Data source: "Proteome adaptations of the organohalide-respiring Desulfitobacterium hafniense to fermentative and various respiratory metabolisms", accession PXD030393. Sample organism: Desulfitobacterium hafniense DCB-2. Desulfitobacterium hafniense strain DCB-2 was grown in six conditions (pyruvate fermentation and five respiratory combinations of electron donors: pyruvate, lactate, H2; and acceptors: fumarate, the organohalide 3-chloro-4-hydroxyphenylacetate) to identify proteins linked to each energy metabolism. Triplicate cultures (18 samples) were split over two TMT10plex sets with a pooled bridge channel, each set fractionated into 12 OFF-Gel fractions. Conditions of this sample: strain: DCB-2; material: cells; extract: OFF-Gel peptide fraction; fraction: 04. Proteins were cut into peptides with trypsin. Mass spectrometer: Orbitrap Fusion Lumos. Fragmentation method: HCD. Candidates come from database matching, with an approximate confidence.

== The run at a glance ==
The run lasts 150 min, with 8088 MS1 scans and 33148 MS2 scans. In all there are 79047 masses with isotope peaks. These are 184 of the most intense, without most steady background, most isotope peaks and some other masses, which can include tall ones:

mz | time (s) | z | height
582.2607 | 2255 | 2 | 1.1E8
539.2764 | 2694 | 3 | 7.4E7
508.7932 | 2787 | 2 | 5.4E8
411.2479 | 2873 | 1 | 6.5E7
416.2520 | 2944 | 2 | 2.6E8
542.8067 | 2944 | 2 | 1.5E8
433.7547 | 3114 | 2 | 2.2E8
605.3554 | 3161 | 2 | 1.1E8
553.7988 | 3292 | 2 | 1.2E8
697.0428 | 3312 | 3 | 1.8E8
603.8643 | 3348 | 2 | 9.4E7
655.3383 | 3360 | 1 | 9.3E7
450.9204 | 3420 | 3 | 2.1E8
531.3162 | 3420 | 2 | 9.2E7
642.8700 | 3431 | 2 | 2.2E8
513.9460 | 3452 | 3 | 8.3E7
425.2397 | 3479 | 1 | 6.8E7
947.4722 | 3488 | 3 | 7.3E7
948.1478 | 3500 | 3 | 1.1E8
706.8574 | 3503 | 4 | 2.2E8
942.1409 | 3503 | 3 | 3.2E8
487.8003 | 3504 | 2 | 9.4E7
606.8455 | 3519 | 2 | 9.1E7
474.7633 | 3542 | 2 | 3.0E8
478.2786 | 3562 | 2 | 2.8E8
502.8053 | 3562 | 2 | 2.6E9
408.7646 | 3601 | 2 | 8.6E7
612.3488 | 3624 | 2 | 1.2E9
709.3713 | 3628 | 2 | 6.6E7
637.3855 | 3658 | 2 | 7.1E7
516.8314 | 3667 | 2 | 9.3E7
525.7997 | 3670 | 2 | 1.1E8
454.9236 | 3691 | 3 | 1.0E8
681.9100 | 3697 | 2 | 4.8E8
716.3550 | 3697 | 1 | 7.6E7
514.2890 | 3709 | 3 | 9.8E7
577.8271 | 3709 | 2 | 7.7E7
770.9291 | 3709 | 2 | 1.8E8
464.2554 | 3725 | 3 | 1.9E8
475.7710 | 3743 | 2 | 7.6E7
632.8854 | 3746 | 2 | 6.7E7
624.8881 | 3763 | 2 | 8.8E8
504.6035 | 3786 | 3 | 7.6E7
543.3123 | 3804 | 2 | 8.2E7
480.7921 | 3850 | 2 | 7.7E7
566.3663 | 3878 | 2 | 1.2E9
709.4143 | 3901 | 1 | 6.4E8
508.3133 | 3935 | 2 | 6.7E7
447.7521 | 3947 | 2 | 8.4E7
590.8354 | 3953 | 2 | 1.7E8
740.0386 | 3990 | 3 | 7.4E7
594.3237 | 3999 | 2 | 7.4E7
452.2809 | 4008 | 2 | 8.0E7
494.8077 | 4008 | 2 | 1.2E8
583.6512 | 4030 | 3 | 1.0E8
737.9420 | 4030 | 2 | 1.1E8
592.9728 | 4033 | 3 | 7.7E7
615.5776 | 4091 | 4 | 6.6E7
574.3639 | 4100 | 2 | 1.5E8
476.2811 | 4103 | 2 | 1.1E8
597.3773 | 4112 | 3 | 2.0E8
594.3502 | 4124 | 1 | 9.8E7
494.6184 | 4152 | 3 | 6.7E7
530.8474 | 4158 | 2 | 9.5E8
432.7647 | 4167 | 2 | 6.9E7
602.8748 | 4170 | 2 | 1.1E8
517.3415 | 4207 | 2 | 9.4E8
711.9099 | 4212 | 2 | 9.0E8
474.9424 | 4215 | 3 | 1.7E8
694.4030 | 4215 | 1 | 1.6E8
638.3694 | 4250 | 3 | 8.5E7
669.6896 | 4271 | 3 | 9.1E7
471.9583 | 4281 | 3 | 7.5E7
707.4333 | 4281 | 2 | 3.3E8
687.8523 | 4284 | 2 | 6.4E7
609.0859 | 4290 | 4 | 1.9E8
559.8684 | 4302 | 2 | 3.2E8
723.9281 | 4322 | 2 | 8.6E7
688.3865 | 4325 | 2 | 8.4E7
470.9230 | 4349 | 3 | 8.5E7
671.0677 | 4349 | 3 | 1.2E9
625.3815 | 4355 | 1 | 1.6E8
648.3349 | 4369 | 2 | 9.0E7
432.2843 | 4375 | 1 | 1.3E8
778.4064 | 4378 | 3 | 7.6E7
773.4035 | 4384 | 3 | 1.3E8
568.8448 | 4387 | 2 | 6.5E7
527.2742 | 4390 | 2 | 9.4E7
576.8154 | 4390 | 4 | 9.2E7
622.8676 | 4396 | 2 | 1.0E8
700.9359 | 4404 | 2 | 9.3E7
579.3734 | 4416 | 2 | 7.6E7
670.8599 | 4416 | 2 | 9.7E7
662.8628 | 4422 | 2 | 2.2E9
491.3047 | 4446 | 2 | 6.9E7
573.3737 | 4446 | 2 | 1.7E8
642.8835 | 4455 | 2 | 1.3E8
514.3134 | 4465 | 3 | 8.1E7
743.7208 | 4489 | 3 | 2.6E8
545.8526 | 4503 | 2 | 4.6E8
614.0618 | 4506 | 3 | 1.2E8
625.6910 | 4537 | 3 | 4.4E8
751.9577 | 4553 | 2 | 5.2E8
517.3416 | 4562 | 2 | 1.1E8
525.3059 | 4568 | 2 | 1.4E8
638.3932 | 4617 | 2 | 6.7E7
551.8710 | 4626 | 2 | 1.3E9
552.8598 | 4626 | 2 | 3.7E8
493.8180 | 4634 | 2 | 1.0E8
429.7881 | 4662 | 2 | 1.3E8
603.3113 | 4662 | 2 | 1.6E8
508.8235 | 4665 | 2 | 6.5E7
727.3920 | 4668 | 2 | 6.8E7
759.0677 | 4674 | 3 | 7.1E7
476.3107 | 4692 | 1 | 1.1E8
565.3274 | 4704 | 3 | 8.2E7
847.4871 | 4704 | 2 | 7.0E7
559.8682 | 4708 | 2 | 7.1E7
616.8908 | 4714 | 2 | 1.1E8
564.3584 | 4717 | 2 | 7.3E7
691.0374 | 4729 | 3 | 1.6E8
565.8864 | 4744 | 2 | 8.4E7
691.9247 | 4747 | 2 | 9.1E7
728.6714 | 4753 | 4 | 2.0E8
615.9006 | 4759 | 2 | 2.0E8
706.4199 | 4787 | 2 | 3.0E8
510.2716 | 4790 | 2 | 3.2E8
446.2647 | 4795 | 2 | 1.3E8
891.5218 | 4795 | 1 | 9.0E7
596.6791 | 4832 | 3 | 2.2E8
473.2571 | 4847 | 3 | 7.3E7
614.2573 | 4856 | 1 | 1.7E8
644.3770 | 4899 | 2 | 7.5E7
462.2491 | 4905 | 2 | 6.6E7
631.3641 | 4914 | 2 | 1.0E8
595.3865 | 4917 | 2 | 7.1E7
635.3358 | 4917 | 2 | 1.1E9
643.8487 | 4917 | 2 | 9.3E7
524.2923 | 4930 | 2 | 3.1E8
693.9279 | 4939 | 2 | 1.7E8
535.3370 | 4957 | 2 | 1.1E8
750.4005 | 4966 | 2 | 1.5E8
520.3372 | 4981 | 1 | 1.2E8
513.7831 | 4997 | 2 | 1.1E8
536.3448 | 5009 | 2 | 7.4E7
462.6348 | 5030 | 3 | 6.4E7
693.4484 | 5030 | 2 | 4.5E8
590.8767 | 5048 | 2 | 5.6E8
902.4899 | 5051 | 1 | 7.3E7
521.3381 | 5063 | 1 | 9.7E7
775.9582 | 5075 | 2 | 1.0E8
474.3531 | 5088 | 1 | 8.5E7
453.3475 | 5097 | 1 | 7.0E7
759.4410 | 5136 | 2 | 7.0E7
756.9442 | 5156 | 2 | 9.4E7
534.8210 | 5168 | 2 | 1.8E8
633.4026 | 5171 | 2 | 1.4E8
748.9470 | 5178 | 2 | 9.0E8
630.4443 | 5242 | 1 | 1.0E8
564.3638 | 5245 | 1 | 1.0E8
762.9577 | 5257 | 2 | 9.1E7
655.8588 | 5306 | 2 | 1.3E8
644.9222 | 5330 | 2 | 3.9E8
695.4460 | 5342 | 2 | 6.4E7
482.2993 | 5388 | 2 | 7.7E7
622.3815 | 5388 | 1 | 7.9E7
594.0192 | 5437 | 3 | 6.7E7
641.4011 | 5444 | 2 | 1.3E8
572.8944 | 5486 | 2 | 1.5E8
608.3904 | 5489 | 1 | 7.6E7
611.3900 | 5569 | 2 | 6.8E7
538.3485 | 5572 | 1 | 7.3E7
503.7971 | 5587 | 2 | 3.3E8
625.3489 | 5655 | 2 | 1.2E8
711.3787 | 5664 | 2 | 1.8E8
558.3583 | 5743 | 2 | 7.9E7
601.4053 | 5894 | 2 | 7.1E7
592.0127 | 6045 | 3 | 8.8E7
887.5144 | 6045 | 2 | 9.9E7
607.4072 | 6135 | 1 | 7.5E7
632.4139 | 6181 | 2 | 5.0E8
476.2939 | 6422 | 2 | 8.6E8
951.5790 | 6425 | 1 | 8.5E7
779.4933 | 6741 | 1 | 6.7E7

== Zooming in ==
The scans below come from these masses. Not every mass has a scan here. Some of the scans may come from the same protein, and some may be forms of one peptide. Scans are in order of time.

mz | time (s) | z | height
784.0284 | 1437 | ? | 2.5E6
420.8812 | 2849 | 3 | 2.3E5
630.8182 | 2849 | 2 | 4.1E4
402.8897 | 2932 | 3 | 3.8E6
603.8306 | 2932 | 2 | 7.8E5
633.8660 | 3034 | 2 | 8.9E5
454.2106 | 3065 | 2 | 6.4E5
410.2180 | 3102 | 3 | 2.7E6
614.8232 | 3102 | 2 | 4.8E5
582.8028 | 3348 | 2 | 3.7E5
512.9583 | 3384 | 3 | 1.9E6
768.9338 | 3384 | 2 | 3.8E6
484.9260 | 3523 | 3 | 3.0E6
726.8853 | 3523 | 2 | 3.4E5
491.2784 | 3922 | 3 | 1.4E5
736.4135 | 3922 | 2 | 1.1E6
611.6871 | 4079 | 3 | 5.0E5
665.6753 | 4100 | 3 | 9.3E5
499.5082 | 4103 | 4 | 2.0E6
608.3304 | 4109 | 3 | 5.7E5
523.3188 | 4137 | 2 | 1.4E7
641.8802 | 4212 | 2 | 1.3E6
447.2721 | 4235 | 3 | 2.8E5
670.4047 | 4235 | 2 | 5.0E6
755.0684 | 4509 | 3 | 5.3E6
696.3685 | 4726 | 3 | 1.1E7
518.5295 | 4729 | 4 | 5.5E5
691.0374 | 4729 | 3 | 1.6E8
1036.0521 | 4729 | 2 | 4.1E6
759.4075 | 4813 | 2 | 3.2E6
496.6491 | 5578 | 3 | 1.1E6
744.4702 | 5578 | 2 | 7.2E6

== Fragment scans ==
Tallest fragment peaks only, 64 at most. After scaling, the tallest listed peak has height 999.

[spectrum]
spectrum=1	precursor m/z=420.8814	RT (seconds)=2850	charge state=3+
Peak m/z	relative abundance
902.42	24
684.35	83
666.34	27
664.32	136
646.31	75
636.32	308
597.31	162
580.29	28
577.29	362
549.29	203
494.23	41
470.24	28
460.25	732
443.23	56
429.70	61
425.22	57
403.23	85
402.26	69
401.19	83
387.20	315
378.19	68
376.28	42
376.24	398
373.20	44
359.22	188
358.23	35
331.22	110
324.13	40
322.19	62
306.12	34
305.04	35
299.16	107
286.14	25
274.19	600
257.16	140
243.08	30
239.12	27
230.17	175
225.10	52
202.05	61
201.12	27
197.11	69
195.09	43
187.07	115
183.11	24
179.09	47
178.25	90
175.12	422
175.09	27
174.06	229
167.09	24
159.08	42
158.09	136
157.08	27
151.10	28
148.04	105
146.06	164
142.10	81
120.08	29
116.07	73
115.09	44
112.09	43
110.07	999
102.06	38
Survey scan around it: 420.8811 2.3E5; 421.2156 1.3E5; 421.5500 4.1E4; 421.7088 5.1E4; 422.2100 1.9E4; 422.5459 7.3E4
Fragment assignments:
  175.12 y1
  274.19 y2
  403.23 y3
  460.25 y4
  597.31 y5
  299.16 y5^2
  684.35 y6
  902.42 y7
  359.22 b1
  577.29 b2
  664.32 b3
  401.19 b4^2
  429.70 b5^2
  494.23 b6^2
  158.09 y1-NH3
  257.16 y2-NH3
  443.23 y4-NH3
  580.29 y5-NH3
  666.34 y6-H2O
  646.31 b3-H2O
  331.22 a1
  549.29 a2
  636.32 a3
  159.08 int. GE-CO
  167.09 int. HG-CO
  187.07 int. GE
  195.09 int. HG
  197.11 int. SH-CO
  225.10 int. SH
  286.14 int. GEV
  306.12 int. HGE-H2O
  324.13 int. HGE
  102.06 imm E
  110.07 imm H
  112.09 imm R-NH3
  230.17 intact tag
Top hit: [TMT6plex]-EW[Dioxidation]SHGEVR
Match probability: 90%
Source protein: DNA-directed RNA polymerase subunit beta' (rpoC, Q250N9)

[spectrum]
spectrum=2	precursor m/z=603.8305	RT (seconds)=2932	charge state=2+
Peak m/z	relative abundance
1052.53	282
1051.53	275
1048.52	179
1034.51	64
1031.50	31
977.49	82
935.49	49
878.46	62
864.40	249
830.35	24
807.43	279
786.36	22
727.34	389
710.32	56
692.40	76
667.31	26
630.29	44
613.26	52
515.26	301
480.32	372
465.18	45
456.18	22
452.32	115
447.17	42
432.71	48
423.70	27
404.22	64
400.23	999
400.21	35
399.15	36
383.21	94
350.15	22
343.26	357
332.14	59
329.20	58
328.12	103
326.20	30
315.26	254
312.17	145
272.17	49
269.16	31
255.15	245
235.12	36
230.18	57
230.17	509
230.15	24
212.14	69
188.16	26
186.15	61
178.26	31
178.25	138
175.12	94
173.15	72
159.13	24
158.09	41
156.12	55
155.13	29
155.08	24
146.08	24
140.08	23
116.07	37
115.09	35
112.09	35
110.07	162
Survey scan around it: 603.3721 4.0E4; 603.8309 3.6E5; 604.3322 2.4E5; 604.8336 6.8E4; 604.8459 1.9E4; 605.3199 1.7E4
Fragment assignments:
  175.12 y1
  272.17 y2
  329.20 y3
  400.23 y4
  515.26 y5
  630.29 y6
  727.34 y7
  864.40 y8
  432.71 y8^2
  343.26 b1
  480.32 b2
  692.40 b4
  807.43 b5
  404.22 b5^2
  878.46 b6
  935.49 b7
  158.09 y1-NH3
  255.15 y2-NH3
  312.17 y3-NH3
  383.21 y4-NH3
  613.26 y6-NH3
  710.32 y7-NH3
  423.70 y8-H2O^2
  315.26 a1
  452.32 a2
  155.08 int. GP
  235.12 int. HP
  328.12 int. PDD
  350.15 int. HPD
  399.15 int. PDDA
  456.18 int. PDDAG
  465.18 int. HPDD
  110.07 imm H
  112.09 imm R-NH3
  230.17 intact tag
Top hit: [TMT6plex]-IHPDDAGPR
Match probability: 99%
Source protein: Molybdopterin oxidoreductase (Dhaf_3471, B8FQ28)

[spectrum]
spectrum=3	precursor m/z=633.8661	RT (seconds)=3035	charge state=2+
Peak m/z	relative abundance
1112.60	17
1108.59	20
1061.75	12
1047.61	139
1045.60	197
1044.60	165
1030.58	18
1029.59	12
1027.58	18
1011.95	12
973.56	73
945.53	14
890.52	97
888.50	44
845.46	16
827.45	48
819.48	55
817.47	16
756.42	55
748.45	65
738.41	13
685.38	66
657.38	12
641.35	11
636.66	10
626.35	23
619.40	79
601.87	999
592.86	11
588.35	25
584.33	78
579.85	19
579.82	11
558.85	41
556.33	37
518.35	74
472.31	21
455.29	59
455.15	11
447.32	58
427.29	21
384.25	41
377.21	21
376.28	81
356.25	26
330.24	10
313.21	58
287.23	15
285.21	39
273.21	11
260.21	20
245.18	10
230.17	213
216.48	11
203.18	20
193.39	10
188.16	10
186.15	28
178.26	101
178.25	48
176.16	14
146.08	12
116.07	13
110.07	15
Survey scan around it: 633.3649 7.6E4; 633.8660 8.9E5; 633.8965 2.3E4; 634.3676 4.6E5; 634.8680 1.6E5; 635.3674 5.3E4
Fragment assignments:
  376.28 y1
  447.32 y2
  518.35 y3
  619.40 y4
  748.45 y5
  819.48 y6
  890.52 y7
  377.21 b1
  384.25 b2-CH4SO
  455.29 b3-CH4SO
  584.33 b4-CH4SO
  685.38 b5-CH4SO
  756.42 b6-CH4SO
  827.45 b7-CH4SO
  601.87 p-CH4SO^2
  230.17 intact tag
Top hit: [TMT6plex]-M[Oxidation]AAETAAK[TMT6plex]
Match probability: 90%
Source protein: Small ribosomal subunit protein uS11 (rpsK, B8G1Z2)

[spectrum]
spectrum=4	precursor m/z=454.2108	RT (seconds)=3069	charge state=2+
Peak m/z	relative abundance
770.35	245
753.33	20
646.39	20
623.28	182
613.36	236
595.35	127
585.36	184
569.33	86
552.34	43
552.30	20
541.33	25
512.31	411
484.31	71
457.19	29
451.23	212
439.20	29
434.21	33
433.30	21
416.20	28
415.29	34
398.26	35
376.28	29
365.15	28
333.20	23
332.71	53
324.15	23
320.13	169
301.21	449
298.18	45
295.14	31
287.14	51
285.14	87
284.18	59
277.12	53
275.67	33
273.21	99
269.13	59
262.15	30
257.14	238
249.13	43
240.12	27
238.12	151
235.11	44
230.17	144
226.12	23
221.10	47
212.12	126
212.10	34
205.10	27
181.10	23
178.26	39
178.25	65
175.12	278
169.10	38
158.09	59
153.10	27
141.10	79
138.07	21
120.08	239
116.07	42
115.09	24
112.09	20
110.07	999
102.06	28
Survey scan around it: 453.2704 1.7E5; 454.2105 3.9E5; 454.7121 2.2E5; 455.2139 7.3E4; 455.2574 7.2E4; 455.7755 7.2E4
Fragment assignments:
  175.12 y1
  451.23 y3
  623.28 y5
  770.35 y6
  285.14 b2
  457.19 b4
  158.09 y1-NH3
  287.14 y2-NH3
  434.21 y3-NH3
  753.33 y6-NH3
  324.15 b3-H2O
  257.14 a2
  205.10 int. FG
  249.13 int. FE-CO
  277.12 int. FE
  320.13 int. FGD
  102.06 imm E
  110.07 imm H
  112.09 imm R-NH3
  120.08 imm F
Top hit: HFGDFER
Match probability: 90%
Source protein: Signal peptidase I (Dhaf_2722, B8FWD6)

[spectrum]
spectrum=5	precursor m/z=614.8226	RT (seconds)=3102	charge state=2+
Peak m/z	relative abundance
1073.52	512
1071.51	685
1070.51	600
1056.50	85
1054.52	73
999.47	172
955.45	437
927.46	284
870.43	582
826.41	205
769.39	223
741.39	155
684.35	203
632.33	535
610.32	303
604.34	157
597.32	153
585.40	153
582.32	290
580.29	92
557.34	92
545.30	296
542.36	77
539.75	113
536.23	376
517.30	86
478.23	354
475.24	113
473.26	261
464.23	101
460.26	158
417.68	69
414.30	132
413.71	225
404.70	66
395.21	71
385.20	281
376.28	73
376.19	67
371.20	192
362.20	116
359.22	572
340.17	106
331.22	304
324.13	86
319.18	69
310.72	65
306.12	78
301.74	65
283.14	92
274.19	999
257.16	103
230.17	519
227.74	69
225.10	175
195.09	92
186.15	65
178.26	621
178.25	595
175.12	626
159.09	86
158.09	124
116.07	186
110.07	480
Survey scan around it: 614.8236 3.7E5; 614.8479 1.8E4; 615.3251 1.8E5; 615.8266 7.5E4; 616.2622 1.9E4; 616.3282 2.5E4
Compared with scan 1, this peptide measures about 31.99 Da lighter. The peaks in common include that scan's b1, y1, y2, y4, y5 and y6. Shifted by that mass, divided by the ion's charge: that scan's b2 to 545.30, b3 to 632.33, b4^2 to 385.20, b5^2 to 413.71, b6^2 to 478.23.
Fragment assignments:
  175.12 y1
  274.19 y2
  460.26 y4
  597.32 y5
  684.35 y6
  870.43 y7
  359.22 b1
  545.30 b2
  632.33 b3
  769.39 b4
  385.20 b4^2
  826.41 b5
  413.71 b5^2
  955.45 b6
  478.23 b6^2
  1054.52 b7
  158.09 y1-NH3
  257.16 y2-NH3
  580.29 y5-NH3
  376.19 b4-H2O^2
  404.70 b5-H2O^2
  331.22 a1
  517.30 a2
  604.34 a3
  741.39 a4
  927.46 a6
  195.09 int. HG
  225.10 int. SH
  306.12 int. HGE-H2O
  324.13 int. HGE
  110.07 imm H
  159.09 imm W
  230.17 intact tag
Top hit: [TMT6plex]-EWSHGEVR
Match probability: 99%
Source protein: DNA-directed RNA polymerase subunit beta' (rpoC, Q250N9)

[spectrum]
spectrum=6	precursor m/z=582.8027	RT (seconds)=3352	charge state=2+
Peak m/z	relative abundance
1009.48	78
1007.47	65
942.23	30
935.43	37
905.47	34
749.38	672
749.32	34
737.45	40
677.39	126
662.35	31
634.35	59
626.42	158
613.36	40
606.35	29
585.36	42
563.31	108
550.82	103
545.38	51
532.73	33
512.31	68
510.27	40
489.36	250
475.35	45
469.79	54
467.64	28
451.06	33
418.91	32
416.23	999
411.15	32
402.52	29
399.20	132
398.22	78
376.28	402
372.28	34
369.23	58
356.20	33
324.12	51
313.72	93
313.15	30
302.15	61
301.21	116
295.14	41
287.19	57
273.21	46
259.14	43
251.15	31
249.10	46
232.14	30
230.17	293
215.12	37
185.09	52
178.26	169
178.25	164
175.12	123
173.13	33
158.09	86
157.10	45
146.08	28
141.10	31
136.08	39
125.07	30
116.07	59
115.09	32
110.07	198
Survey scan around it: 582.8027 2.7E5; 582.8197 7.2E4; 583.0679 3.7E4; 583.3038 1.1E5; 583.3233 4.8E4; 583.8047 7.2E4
Fragment assignments:
  175.12 y1
  232.14 y2
  416.23 y4
  287.19 b1
  563.31 b3
  634.35 b4
  749.38 b5
  158.09 y1-NH3
  215.12 y2-NH3
  302.15 y3-NH3
  398.22 y4-H2O
  399.20 y4-NH3
  372.28 a2
  606.35 a4
  157.10 int. PS-CO
  185.09 int. PS
  230.17 intact tag
Top hit: [TMT6plex]-GLM[Dioxidation]ADPSGR
Match probability: 90%
Source protein: DNA-directed RNA polymerase subunit beta' (rpoC, Q250N9)

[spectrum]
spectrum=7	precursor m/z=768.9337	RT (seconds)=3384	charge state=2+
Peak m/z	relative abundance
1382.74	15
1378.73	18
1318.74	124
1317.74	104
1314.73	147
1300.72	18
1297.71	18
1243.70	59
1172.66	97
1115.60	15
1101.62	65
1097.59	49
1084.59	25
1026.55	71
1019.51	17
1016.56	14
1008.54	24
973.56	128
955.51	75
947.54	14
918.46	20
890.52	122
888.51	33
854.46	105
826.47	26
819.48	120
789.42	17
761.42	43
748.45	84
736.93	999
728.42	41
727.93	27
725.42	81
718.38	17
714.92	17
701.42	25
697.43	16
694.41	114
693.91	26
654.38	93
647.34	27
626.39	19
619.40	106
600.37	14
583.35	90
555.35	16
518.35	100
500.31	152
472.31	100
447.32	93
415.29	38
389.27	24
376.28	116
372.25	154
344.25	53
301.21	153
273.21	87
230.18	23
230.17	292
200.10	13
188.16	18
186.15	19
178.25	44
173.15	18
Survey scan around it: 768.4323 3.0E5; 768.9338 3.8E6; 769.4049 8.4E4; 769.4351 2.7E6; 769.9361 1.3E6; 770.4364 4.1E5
Compared with scan 3, the neutral mass is about 270.14 Da heavier. Shared peaks include scan 3's y1, y2, y3, y4, y5, y6 and y7. Moved by the same mass: scan 3's b1 to 647.34 (b4 here).
Fragment assignments:
  376.28 y1
  447.32 y2
  518.35 y3
  619.40 y4
  748.45 y5
  819.48 y6
  890.52 y7
  301.21 b1
  372.25 b2
  500.31 b3
  647.34 b4
  718.38 b5
  789.42 b6
  918.46 b7
  1019.51 b8
  973.56 y8-CH4SO
  1101.62 y9-CH4SO
  1172.66 y10-CH4SO
  583.35 b4-CH4SO
  654.38 b5-CH4SO
  725.42 b6-CH4SO
  854.46 b7-CH4SO
  955.51 b8-CH4SO
  1026.55 b9-CH4SO
  1097.59 b10-CH4SO
  273.21 a1
  344.25 a2
  472.31 a3
  761.42 a6
  736.93 p-CH4SO^2
  230.17 intact tag
Top hit: [TMT6plex]-AAQM[Oxidation]AAETAAK[TMT6plex]
Match probability: 99%
Source protein: Small ribosomal subunit protein uS11 (rpsK, B8G1Z2)

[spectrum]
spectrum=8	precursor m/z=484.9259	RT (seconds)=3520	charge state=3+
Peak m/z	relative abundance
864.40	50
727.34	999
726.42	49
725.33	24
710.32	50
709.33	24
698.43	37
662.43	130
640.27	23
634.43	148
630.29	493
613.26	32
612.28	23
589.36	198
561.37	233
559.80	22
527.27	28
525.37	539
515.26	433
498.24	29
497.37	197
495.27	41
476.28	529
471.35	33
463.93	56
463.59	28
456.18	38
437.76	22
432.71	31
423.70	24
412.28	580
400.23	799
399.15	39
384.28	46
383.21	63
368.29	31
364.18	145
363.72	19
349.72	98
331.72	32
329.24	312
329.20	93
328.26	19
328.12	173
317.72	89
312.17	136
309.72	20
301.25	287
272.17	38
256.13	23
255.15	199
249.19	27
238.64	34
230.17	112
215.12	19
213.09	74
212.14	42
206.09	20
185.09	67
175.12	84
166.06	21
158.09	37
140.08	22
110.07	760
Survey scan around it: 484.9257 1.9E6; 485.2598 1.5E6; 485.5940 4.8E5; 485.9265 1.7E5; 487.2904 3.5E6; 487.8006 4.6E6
Compared with scan 2, the neutral mass is about 246.11 Da heavier. Recurring here: scan 2's y2, y3, y4, y5, y6, y7, y8 and y8^2. Moved by the same mass, divided by the ion's charge: scan 2's b1 to 589.36 (b3 here), b2 to 726.42 (b4 here), b5^2 to 527.27 (b7^2 here).
Fragment assignments:
  175.12 y1
  272.17 y2
  329.20 y3
  400.23 y4
  515.26 y5
  630.29 y6
  727.34 y7
  364.18 y7^2
  864.40 y8
  432.71 y8^2
  329.24 b1
  476.28 b2
  589.36 b3
  726.42 b4
  363.72 b4^2
  527.27 b7^2
  158.09 y1-NH3
  255.15 y2-NH3
  312.17 y3-NH3
  383.21 y4-NH3
  498.24 y5-NH3
  612.28 y6-H2O
  613.26 y6-NH3
  709.33 y7-H2O
  710.32 y7-NH3
  423.70 y8-H2O^2
  412.28 b2-CH4SO
  525.37 b3-CH4SO
  662.43 b4-CH4SO
  301.25 a1
  561.37 a3
  698.43 a4
  463.59 p-CH4SO^3
  185.09 int. PD-CO
  213.09 int. PD
  328.12 int. PDD
  399.15 int. PDDA
  456.18 int. PDDAG
  110.07 imm H
  230.17 intact tag
Top hit: [TMT6plex]-VM[Oxidation]IHPDDAGPR
Match probability: 99%
Source protein: Molybdopterin oxidoreductase (Dhaf_3471, B8FQ28)

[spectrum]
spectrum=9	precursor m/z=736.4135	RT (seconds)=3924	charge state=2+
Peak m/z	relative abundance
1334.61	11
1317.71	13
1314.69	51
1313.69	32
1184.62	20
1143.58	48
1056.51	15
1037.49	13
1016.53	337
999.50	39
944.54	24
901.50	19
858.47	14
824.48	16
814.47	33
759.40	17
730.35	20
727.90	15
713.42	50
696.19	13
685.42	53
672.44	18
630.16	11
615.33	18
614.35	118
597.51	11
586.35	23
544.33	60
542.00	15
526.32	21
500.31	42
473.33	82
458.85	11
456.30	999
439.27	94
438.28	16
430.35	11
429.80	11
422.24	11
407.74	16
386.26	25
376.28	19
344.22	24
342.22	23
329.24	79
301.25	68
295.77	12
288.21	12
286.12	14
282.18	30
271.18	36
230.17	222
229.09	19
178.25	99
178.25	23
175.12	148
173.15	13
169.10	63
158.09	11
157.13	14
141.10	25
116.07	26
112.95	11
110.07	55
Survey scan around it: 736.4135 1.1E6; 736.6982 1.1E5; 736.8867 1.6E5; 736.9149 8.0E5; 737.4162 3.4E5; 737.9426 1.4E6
Fragment assignments:
  175.12 y1
  288.21 y2
  456.30 y4
  759.40 y7
  858.47 y8
  1143.58 y11
  329.24 b1
  386.26 b2
  500.31 b3
  614.35 b4
  713.42 b5
  814.47 b6
  901.50 b7
  1016.53 b8
  1184.62 b10
  158.09 y1-NH3
  271.18 y2-NH3
  342.22 y3-NH3
  438.28 y4-H2O
  439.27 y4-NH3
  999.50 b8-NH3
  301.25 a1
  586.35 a4
  685.42 a5
  727.90 p-NH3^2
  141.10 int. PA-CO
  169.10 int. PA
  229.09 int. NN
  282.18 int. PAI
  286.12 int. GNN
  230.17 intact tag
Top hit: [TMT6plex]-VGNNVTSDPAIR
Match probability: 99%
Source protein: Extracellular solute-binding protein family 5 (Dhaf_2550, B8FV68)

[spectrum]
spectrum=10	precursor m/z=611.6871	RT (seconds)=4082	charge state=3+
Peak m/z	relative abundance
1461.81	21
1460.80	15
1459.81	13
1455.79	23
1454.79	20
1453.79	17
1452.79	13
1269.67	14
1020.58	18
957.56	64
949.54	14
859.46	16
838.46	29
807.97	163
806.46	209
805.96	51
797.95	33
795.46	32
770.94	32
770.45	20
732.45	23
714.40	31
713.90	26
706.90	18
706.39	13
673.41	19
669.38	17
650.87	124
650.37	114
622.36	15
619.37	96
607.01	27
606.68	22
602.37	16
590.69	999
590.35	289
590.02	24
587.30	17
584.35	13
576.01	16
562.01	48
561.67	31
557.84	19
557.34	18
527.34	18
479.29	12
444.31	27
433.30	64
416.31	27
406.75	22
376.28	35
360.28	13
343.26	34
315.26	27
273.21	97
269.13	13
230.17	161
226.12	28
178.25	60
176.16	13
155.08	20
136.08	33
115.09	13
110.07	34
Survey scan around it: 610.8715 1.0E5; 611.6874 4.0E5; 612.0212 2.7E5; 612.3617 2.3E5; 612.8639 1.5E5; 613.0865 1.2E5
Fragment assignments:
  376.28 y1
  433.30 y2
  619.37 y4
  732.45 y5
  957.56 y8
  479.29 y8^2
  557.34 y9^2
  343.26 b1
  444.31 b2
  527.34 b3-CH4SO
  859.46 b5-NH3
  315.26 a1
  416.31 a2
  590.35 p-CH4SO^3
  230.17 intact tag
  557.84 y9^2 M+1
Top hit: [TMT6plex]-LTM[Oxidation]ERPGALGEGK[TMT6plex]
Match probability: 90%
Source protein: DNA-directed RNA polymerase subunit beta' (rpoC, Q250N9)

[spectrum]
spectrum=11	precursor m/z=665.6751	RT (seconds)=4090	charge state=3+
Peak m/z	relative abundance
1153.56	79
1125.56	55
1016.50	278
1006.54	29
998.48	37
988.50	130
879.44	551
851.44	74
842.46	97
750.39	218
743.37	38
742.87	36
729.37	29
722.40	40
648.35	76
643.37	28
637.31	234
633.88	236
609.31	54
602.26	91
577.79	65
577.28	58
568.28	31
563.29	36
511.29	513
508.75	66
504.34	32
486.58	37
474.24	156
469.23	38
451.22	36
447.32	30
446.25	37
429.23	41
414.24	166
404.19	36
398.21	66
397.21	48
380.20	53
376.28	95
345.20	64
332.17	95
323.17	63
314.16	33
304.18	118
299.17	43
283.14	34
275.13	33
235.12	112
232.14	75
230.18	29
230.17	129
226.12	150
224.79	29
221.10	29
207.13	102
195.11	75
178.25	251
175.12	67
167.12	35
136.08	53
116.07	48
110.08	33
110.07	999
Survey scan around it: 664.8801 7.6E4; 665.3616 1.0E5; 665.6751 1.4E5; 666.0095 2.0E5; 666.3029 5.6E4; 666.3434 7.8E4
Fragment assignments:
  414.24 y4
  511.29 y5
  648.35 y6
  842.46 y8
  345.20 b1
  474.24 b2
  637.31 b3
  750.39 b4
  879.44 b5
  1016.50 b6
  508.75 b6^2
  1153.56 b7
  577.28 b7^2
  742.87 b10^2
  299.17 y3-H2O
  397.21 y4-NH3
  998.48 b6-H2O
  568.28 b7-H2O^2
  446.25 a2
  609.31 a3
  722.40 a4
  851.44 a5
  988.50 a6
  1125.56 a7
  167.12 int. PP-CO
  195.11 int. PP
  207.13 int. HP-CO
  226.12 int. PQ
  235.12 int. HP
  275.13 int. HH
  283.14 int. PQG
  323.17 int. PPQ
  332.17 int. HPP
  380.20 int. LEH
  429.23 int. PPHP
  469.23 int. HHPP
  110.07 imm H
  136.08 imm Y
  230.17 intact tag
  577.79 b7^2 M+1
  743.37 b10^2 M+1
Top hit: [TMT6plex]-DEYLEHHPPHPPQGI
Match probability: 99%
Source protein: GCN5-related N-acetyltransferase (Dhaf_2807, B8FXB2)

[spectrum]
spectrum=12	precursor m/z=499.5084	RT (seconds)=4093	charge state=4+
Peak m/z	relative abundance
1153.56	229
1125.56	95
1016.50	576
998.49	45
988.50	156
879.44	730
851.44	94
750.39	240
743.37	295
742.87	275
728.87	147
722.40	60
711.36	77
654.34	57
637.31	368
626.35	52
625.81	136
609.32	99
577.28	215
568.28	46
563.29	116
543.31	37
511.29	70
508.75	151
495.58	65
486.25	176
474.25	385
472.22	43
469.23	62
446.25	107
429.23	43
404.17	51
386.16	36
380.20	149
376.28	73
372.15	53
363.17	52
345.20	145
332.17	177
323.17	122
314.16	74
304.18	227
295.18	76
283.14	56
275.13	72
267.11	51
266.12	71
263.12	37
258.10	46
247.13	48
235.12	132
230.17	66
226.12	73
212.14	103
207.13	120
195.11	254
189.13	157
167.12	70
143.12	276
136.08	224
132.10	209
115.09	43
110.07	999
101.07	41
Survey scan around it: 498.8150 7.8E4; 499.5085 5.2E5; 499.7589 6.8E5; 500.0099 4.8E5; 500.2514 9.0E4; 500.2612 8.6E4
The same neutral mass as scan 11, at another charge and at about the same time. The peaks in common include scan 11's b4, b5, b6, b6^2, b7, b7^2, b10^2 and y5.
Fragment assignments:
  132.10 y1
  189.13 y2
  511.29 y5
  345.20 b1
  474.25 b2
  637.31 b3
  750.39 b4
  879.44 b5
  1016.50 b6
  508.75 b6^2
  1153.56 b7
  577.28 b7^2
  625.81 b8^2
  742.87 b10^2
  495.58 b10^3
  998.49 b6-H2O
  568.28 b7-H2O^2
  446.25 a2
  609.32 a3
  722.40 a4
  851.44 a5
  988.50 a6
  1125.56 a7
  167.12 int. PP-CO
  195.11 int. PP
  207.13 int. HP-CO
  226.12 int. PQ
  235.12 int. HP
  247.13 int. HH-CO
  267.11 int. EH
  275.13 int. HH
  283.14 int. PQG
  323.17 int. PPQ
  332.17 int. HPP
  380.20 int. LEH
  386.16 int. EHH-H2O
  404.17 int. EHH
  429.23 int. PPHP
  469.23 int. HHPP
  654.34 int. PPHPPQ
  101.07 imm Q
  110.07 imm H
  136.08 imm Y
  230.17 intact tag
  743.37 b10^2 M+1
Top hit: [TMT6plex]-DEYLEHHPPHPPQGI
Match probability: 99%
Source protein: GCN5-related N-acetyltransferase (Dhaf_2807, B8FXB2)

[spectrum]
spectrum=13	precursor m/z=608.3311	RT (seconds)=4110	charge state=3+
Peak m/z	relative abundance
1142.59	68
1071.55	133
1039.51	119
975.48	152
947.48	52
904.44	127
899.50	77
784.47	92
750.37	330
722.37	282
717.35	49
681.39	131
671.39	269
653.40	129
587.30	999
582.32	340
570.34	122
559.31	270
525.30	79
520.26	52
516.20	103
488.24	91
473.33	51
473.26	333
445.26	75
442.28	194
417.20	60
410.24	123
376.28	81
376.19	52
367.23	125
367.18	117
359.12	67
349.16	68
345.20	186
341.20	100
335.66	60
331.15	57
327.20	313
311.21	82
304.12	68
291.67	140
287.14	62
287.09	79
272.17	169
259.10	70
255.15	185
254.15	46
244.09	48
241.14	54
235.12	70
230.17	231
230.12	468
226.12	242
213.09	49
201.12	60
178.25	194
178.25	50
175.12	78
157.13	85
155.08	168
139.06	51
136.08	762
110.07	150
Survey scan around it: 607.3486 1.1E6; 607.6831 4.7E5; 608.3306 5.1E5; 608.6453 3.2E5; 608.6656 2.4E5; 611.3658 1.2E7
Fragment assignments:
  175.12 y1
  272.17 y2
  442.28 y4
  570.34 y5
  671.39 y6
  784.47 y7
  899.50 y8
  1071.55 y10
  1142.59 y11
  367.23 b1
  525.30 b3
  582.32 b4
  291.67 b4^2
  681.39 b5
  341.20 b5^2
  1039.51 b9
  520.26 b9^2
  255.15 y2-NH3
  254.15 b3-H2O^2
  653.40 a5
  244.09 int. AGD
  287.14 int. TQG
  359.12 int. AGDD
  110.07 imm H
  230.17 intact tag
Top hit: [TMT6plex]-HTGGVAGDDITQGLPR
Match probability: 99%
Source protein: DNA-directed RNA polymerase subunit beta' (rpoC, Q250N9)

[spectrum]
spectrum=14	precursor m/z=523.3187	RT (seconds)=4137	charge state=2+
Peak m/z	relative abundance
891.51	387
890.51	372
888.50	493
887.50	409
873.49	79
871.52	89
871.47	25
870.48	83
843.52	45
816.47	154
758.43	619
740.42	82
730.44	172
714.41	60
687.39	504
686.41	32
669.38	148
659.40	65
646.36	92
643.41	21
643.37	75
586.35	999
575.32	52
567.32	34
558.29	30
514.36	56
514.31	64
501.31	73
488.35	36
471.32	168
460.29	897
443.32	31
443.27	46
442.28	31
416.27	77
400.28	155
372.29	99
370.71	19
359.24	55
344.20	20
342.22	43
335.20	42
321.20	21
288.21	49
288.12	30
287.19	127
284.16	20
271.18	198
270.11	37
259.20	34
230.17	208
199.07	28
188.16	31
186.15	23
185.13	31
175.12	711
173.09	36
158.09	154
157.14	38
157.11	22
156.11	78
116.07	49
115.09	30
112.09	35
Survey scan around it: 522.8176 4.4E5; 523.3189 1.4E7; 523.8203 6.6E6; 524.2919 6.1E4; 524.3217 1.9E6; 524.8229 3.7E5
Fragment assignments:
  175.12 y1
  288.21 y2
  359.24 y3
  460.29 y4
  575.32 y5
  646.36 y6
  287.19 b1
  400.28 b2
  471.32 b3
  586.35 b4
  687.39 b5
  758.43 b6
  871.52 b7
  157.11 y1-H2O
  158.09 y1-NH3
  271.18 y2-NH3
  342.22 y3-NH3
  442.28 y4-H2O
  443.27 y4-NH3
  558.29 y5-NH3
  669.38 b5-H2O
  740.42 b6-H2O
  259.20 a1
  372.29 a2
  443.32 a3
  659.40 a5
  730.44 a6
  843.52 a7
  514.31 p-H2O^2
  157.14 int. LA-CO
  173.09 int. TA
  185.13 int. LA
  270.11 int. ADT-H2O
  288.12 int. ADT
  112.09 imm R-NH3
  230.17 intact tag
Top hit: [TMT6plex]-GLADTALR
Match probability: 99%
Source protein: DNA-directed RNA polymerase subunit beta' (rpoC, Q250N9)

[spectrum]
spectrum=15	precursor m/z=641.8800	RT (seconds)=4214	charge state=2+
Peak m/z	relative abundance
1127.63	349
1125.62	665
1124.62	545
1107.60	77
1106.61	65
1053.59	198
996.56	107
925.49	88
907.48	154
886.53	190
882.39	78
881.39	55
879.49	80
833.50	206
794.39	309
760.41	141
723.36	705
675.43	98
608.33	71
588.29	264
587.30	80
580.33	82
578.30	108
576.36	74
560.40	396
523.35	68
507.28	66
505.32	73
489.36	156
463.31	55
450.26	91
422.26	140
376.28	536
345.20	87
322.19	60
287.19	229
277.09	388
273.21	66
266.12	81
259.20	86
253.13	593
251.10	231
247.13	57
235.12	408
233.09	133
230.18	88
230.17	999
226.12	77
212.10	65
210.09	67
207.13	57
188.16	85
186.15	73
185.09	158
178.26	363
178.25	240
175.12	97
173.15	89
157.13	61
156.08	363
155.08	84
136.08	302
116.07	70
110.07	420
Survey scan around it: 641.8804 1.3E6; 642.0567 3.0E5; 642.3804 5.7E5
Fragment assignments:
  376.28 y1
  489.36 y2
  560.40 y3
  675.43 y4
  833.50 y6
  996.56 y7
  287.19 b1
  450.26 b2
  507.28 b3
  608.33 b4
  723.36 b5
  794.39 b6
  907.48 b7
  259.20 a1
  422.26 a2
  580.33 a4
  879.49 a7
  136.08 imm Y
  230.17 intact tag
Top hit: [TMT6plex]-GYGTDALK[TMT6plex]
Match probability: 99%
Source protein: GCN5-related N-acetyltransferase (Dhaf_2807, B8FXB2)

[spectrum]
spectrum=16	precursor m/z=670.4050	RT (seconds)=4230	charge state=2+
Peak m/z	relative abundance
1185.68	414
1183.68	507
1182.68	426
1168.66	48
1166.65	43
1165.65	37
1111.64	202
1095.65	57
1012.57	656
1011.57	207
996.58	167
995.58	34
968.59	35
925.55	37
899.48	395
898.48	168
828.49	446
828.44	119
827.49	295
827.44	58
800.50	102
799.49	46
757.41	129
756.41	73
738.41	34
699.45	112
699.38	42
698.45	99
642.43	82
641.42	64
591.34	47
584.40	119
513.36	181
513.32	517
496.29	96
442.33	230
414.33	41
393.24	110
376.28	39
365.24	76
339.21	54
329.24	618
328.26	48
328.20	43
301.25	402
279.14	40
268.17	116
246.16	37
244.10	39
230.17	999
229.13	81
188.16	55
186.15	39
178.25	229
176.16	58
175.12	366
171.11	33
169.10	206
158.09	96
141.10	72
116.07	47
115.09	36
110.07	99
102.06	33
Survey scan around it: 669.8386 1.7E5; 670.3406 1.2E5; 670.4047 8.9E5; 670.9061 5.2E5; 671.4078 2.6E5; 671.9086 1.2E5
Fragment assignments:
  175.12 y1
  246.16 y2
  513.32 y5
  699.38 y7
  756.41 y8
  827.44 y9
  898.48 y10
  1011.57 y11
  329.24 b1
  442.33 b2
  513.36 b3
  584.40 b4
  641.42 b5
  698.45 b6
  827.49 b7
  995.58 b9
  158.09 y1-NH3
  229.13 y2-NH3
  328.20 y3-NH3
  496.29 y5-NH3
  301.25 a1
  414.33 a2
  799.49 a7
  244.10 int. GGE
  268.17 int. PAV
  339.21 int. PAVA
  102.06 imm E
  230.17 intact tag
Top hit: [TMT6plex]-VIAAGGEPAVAR
Match probability: 99%
Source protein: DNA-directed RNA polymerase subunit beta' (rpoC, Q250N9)

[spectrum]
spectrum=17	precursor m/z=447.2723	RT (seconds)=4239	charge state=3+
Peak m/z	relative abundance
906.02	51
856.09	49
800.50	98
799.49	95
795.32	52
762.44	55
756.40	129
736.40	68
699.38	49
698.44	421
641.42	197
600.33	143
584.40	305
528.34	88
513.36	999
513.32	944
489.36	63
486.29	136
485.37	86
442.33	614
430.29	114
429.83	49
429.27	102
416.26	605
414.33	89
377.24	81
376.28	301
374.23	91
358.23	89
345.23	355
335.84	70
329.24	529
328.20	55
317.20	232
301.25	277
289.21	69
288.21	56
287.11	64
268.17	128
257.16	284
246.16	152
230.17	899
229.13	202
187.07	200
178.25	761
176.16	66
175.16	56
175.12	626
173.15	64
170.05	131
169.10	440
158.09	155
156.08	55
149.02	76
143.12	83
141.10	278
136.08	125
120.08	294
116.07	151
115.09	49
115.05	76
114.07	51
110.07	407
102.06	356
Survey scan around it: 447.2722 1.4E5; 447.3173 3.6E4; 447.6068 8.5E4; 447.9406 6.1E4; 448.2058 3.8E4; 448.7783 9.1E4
The same neutral mass as scan 16, in a different charge state and at about the same time. The peaks in common include scan 16's b4, b5, b6, y1, y2, y5, y7 and y8.
Fragment assignments:
  175.12 y1
  246.16 y2
  345.23 y3
  416.26 y4
  513.32 y5
  257.16 y5^2
  699.38 y7
  756.40 y8
  329.24 b1
  442.33 b2
  513.36 b3
  584.40 b4
  641.42 b5
  698.44 b6
  158.09 y1-NH3
  229.13 y2-NH3
  328.20 y3-NH3
  301.25 a1
  414.33 a2
  485.37 a3
  115.05 int. GG
  141.10 int. PA-CO
  169.10 int. PA
  187.07 int. GE
  268.17 int. PAV
  102.06 imm E
  230.17 intact tag
Top hit: [TMT6plex]-VIAAGGEPAVAR
Match probability: 99%
Source protein: DNA-directed RNA polymerase subunit beta' (rpoC, Q250N9)

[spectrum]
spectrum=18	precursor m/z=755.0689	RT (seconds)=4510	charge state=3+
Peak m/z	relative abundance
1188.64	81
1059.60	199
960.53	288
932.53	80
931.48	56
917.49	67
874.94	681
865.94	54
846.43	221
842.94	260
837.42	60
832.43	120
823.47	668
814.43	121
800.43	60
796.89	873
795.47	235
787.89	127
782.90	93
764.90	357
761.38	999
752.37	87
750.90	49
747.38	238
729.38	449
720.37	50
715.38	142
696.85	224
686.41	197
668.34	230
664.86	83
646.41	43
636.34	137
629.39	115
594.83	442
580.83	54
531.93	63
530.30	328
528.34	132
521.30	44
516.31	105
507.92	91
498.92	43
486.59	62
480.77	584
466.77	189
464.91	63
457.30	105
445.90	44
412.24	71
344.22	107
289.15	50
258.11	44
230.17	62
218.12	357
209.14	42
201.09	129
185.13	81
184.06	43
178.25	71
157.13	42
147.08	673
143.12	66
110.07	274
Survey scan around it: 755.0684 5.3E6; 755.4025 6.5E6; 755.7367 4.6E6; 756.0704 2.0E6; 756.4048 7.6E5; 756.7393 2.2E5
Fragment assignments:
  147.08 y1
  218.12 y2
  289.15 y3
  344.22 b1
  457.30 b2
  528.34 b3
  629.39 b4
  686.41 b5
  823.47 b6
  412.24 b6^2
  960.53 b7
  480.77 b7^2
  1059.60 b8
  530.30 b8^2
  1188.64 b9
  594.83 b9^2
  668.34 b10^2
  696.85 b11^2
  761.38 b12^2
  796.89 b13^2
  846.43 b14^2
  874.94 b15^2
  931.48 b16^2
  201.09 y2-NH3
  521.30 b8-H2O^2
  752.37 b12-H2O^2
  787.89 b13-H2O^2
  837.42 b14-H2O^2
  865.94 b15-H2O^2
  795.47 a6
  932.53 a7
  157.13 int. LA-CO
  185.13 int. LA
  258.11 int. GEA
  110.07 imm H
  230.17 intact tag
Top hit: [TMT6plex]-NLATGHHVEM[Oxidation]GEAVGIIAAQ
Match probability: 99%
Source protein: DNA-directed RNA polymerase subunit beta' (rpoC, Q250N9)

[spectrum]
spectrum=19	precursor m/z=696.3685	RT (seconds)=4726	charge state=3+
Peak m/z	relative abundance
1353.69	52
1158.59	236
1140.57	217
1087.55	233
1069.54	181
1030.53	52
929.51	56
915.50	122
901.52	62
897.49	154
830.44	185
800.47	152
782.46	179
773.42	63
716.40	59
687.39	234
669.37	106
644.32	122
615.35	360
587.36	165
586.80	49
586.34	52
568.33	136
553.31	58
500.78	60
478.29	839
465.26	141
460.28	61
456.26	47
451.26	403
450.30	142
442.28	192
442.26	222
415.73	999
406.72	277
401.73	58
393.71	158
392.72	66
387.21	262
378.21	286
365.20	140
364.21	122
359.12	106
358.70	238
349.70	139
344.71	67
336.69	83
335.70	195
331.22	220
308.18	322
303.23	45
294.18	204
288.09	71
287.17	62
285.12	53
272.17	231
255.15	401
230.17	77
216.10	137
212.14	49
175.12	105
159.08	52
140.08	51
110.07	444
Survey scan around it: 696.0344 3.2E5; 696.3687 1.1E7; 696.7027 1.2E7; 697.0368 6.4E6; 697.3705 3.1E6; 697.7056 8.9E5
Fragment assignments: no ion series assigned
Top hit: unknown

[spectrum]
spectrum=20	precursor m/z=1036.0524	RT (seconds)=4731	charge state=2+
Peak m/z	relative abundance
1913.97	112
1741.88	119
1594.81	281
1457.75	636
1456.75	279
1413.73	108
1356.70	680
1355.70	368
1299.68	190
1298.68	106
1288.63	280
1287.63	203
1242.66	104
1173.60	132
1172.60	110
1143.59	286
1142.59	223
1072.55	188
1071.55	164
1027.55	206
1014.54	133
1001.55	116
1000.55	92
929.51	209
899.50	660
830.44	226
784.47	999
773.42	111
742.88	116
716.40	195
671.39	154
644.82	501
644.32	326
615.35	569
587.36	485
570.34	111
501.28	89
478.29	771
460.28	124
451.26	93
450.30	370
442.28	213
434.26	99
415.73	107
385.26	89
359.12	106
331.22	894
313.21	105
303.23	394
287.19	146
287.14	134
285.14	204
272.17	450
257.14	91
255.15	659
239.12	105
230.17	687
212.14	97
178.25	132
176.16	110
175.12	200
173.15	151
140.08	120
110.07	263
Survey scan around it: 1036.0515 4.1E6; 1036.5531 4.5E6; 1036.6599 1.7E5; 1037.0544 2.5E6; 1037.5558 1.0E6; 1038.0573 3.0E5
Compared with scan 13, the neutral mass is about 248.12 Da heavier. The peaks in common include that scan's y2, y4, y5, y6, y7, y8, y10 and y11. Shifted by that mass: scan 13's b1 to 615.35 (b3 here), b3 to 773.42 (b5 here), b4 to 830.44 (b6 here), b5 to 929.51 (b7 here), b9 to 1287.63 (b11 here).
Fragment assignments:
  175.12 y1
  272.17 y2
  385.26 y3
  442.28 y4
  570.34 y5
  671.39 y6
  784.47 y7
  899.50 y8
  1014.54 y9
  1071.55 y10
  1142.59 y11
  1298.68 y13
  1355.70 y14
  1456.75 y15
  331.22 b1
  478.29 b2
  615.35 b3
  716.40 b4
  773.42 b5
  830.44 b6
  929.51 b7
  1000.55 b8
  1172.60 b10
  1287.63 b11
  644.32 b11^2
  255.15 y2-NH3
  460.28 b2-H2O
  303.23 a1
  450.30 a2
  587.36 a3
  1027.55 p-NH3^2
  239.12 int. HT
  257.14 int. FH-CO
  285.14 int. FH
  287.14 int. TQG
  359.12 int. AGDD
  110.07 imm H
  230.17 intact tag
  644.82 b11^2 M+1
  1001.55 b8 M+1
  1072.55 y10 M+1
  1143.59 y11 M+1
  1173.60 b10 M+1
  1288.63 b11 M+1
Top hit: [TMT6plex]-TFHTGGVAGDDITQGLPR
Match probability: 99%
Source protein: DNA-directed RNA polymerase subunit beta' (rpoC, Q250N9)

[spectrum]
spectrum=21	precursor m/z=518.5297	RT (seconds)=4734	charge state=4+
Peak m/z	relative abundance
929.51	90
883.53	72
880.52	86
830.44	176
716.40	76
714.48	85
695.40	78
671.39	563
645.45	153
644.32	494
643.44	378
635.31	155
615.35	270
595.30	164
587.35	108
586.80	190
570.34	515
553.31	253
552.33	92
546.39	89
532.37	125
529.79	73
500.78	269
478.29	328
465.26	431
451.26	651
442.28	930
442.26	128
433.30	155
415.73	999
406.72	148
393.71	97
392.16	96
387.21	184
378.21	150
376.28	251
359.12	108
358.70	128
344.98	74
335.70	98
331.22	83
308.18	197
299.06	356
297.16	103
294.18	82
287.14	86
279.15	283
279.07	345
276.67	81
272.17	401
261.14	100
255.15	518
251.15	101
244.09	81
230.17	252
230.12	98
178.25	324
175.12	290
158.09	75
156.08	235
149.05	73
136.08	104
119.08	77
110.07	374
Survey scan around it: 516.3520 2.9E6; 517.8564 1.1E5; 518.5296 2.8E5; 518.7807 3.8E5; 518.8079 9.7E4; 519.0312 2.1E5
The same neutral mass as scan 20, at another charge and at about the same time. Recurring here: scan 20's b6, b7, b11^2, y1, y2, y4, y5 and y6.
Fragment assignments:
  175.12 y1
  272.17 y2
  442.28 y4
  570.34 y5
  671.39 y6
  331.22 b1
  478.29 b2
  615.35 b3
  308.18 b3^2
  716.40 b4
  358.70 b4^2
  387.21 b5^2
  830.44 b6
  415.73 b6^2
  929.51 b7
  465.26 b7^2
  500.78 b8^2
  586.80 b10^2
  644.32 b11^2
  158.09 y1-NH3
  255.15 y2-NH3
  553.31 y5-NH3
  378.21 b5-H2O^2
  406.72 b6-H2O^2
  635.31 b11-H2O^2
  587.35 a3
  230.12 int. TQ
  244.09 int. AGD
  287.14 int. TQG
  359.12 int. AGDD
  110.07 imm H
  230.17 intact tag
Top hit: [TMT6plex]-TFHTGGVAGDDITQGLPR
Match probability: 99%
Source protein: DNA-directed RNA polymerase subunit beta' (rpoC, Q250N9)

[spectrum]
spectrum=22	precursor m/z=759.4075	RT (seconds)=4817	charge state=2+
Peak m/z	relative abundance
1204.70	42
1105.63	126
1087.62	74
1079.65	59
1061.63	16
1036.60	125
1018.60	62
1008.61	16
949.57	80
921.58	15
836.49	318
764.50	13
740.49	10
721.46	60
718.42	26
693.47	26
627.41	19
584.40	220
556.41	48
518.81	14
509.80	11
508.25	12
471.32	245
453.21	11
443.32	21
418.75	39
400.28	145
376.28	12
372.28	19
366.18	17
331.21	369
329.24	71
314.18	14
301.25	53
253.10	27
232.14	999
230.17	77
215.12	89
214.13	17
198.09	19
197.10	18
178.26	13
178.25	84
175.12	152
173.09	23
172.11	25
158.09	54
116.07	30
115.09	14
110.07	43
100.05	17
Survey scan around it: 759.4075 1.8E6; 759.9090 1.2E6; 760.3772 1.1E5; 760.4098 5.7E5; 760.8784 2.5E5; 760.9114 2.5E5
Fragment assignments:
  175.12 y1
  232.14 y2
  331.21 y3
  329.24 b1
  400.28 b2
  471.32 b3
  584.40 b4
  721.46 b5
  836.49 b6
  418.75 b6^2
  949.57 b7
  1036.60 b8
  518.81 b8^2
  158.09 y1-NH3
  214.13 y2-H2O
  215.12 y2-NH3
  314.18 y3-NH3
  1018.60 b8-H2O
  509.80 b8-H2O^2
  301.25 a1
  372.28 a2
  443.32 a3
  556.41 a4
  693.47 a5
  921.58 a7
  1008.61 a8
  253.10 int. HD
  366.18 int. IHD
  453.21 int. HDIS
  110.07 imm H
  230.17 intact tag
Top hit: [TMT6plex]-VAAIHDISC[Trioxidation]VGR
Match probability: 90%
Source protein: pyridoxal kinase (Dhaf_2653, B8FW67)

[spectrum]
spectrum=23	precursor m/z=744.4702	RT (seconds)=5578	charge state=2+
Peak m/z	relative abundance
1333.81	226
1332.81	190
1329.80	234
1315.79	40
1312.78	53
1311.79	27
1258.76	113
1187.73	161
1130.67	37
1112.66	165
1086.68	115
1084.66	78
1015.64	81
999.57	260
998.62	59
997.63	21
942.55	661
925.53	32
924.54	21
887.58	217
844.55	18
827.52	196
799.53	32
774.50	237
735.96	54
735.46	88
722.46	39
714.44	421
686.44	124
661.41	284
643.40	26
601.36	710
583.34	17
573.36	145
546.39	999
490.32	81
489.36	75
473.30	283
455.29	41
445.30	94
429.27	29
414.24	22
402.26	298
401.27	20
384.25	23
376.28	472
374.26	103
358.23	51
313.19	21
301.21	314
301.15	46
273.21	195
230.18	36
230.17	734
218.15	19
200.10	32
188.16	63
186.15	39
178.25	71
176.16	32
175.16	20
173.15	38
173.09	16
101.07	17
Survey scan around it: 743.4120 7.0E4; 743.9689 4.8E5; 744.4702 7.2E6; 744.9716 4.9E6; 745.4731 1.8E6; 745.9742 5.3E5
Fragment assignments:
  376.28 y1
  489.36 y2
  546.39 y3
  661.41 y4
  774.50 y5
  887.58 y6
  1015.64 y7
  1086.68 y8
  1187.73 y9
  301.21 b1
  402.26 b2
  473.30 b3
  601.36 b4
  714.44 b5
  827.52 b6
  942.55 b7
  999.57 b8
  1112.66 b9
  643.40 y4-H2O
  997.63 y7-H2O
  998.62 y7-NH3
  384.25 b2-H2O
  455.29 b3-H2O
  583.34 b4-H2O
  924.54 b7-H2O
  925.53 b7-NH3
  273.21 a1
  374.26 a2
  445.30 a3
  573.36 a4
  686.44 a5
  799.53 a6
  1084.66 a9
  735.46 p-H2O^2
  735.96 p-NH3^2
  173.09 int. TA
  200.10 int. AQ
  301.15 int. TAQ
  313.19 int. AQL
  414.24 int. TAQL
  101.07 imm Q
  230.17 intact tag
Top hit: [TMT6plex]-ATAQLLDGIK[TMT6plex]
Match probability: 99%
Source protein: DNA-directed RNA polymerase subunit beta' (rpoC, Q250N9)

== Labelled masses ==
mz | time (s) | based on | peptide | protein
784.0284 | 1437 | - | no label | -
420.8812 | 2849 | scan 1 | [TMT6plex]-EW[Dioxidation]SHGEVR | rpoC
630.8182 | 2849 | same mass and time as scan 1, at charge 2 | [TMT6plex]-EW[Dioxidation]SHGEVR | rpoC
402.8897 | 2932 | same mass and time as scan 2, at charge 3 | [TMT6plex]-IHPDDAGPR | Molybdopterin oxidoreductase (B8FQ28)
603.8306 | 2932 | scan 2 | [TMT6plex]-IHPDDAGPR | Molybdopterin oxidoreductase (B8FQ28)
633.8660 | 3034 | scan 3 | [TMT6plex]-M[Oxidation]AAETAAK[TMT6plex] | rpsK
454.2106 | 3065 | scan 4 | HFGDFER | Signal peptidase I (B8FWD6)
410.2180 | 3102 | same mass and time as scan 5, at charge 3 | [TMT6plex]-EWSHGEVR | rpoC
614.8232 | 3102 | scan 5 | [TMT6plex]-EWSHGEVR | rpoC
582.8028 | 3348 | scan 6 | [TMT6plex]-GLM[Dioxidation]ADPSGR | rpoC
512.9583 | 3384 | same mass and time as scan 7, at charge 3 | [TMT6plex]-AAQM[Oxidation]AAETAAK[TMT6plex] | rpsK
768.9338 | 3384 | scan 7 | [TMT6plex]-AAQM[Oxidation]AAETAAK[TMT6plex] | rpsK
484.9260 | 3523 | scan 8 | [TMT6plex]-VM[Oxidation]IHPDDAGPR | Molybdopterin oxidoreductase (B8FQ28)
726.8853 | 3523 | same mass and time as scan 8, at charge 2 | [TMT6plex]-VM[Oxidation]IHPDDAGPR | Molybdopterin oxidoreductase (B8FQ28)
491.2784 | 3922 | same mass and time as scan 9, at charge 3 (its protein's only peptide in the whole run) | [TMT6plex]-VGNNVTSDPAIR | Extracellular solute-binding protein family 5 (B8FV68) (rests on one peptide)
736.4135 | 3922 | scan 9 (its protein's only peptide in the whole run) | [TMT6plex]-VGNNVTSDPAIR | Extracellular solute-binding protein family 5 (B8FV68) (rests on one peptide)
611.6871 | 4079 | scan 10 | [TMT6plex]-LTM[Oxidation]ERPGALGEGK[TMT6plex] | rpoC
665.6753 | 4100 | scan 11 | [TMT6plex]-DEYLEHHPPHPPQGI | GCN5-related N-acetyltransferase (B8FXB2)
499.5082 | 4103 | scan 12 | [TMT6plex]-DEYLEHHPPHPPQGI | GCN5-related N-acetyltransferase (B8FXB2)
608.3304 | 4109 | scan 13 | [TMT6plex]-HTGGVAGDDITQGLPR | rpoC
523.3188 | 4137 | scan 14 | [TMT6plex]-GLADTALR | rpoC
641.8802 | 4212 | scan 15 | [TMT6plex]-GYGTDALK[TMT6plex] | GCN5-related N-acetyltransferase (B8FXB2)
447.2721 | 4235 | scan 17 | [TMT6plex]-VIAAGGEPAVAR | rpoC
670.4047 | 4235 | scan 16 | [TMT6plex]-VIAAGGEPAVAR | rpoC
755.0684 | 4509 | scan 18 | [TMT6plex]-NLATGHHVEM[Oxidation]GEAVGIIAAQ | rpoC
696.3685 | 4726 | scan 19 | no label | -
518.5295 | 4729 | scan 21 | [TMT6plex]-TFHTGGVAGDDITQGLPR | rpoC
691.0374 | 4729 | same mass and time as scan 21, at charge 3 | [TMT6plex]-TFHTGGVAGDDITQGLPR | rpoC
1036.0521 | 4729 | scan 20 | [TMT6plex]-TFHTGGVAGDDITQGLPR | rpoC
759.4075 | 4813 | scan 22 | [TMT6plex]-VAAIHDISC[Trioxidation]VGR | pyridoxal kinase (B8FW67)
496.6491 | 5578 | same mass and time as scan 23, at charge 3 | [TMT6plex]-ATAQLLDGIK[TMT6plex] | rpoC
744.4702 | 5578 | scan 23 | [TMT6plex]-ATAQLLDGIK[TMT6plex] | rpoC

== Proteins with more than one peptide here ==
- Scans 1, 5, 6, 10, 13, 14, 16, 17, 18, 20, 21 and 23: 9 peptides of DNA-directed RNA polymerase subunit beta' (rpoC, Q250N9). These scans cover residues 28-35, 508-520, 597-606, 711-719, 748-755, 867-886, 899-916 and 1066-1077 of its 1161 residues.
- Scans 2 and 8: 2 peptides of Molybdopterin oxidoreductase (Dhaf_3471, B8FQ28). These scans cover residues 694-704 of its 778 residues.
- Scans 3 and 7: 2 peptides of Small ribosomal subunit protein uS11 (rpsK, B8G1Z2). These scans cover residues 62-72 of its 129 residues.
- Scans 11, 12 and 15: 2 peptides of GCN5-related N-acetyltransferase (Dhaf_2807, B8FXB2). These scans cover residues 102-109 and 171-185 of its 185 residues.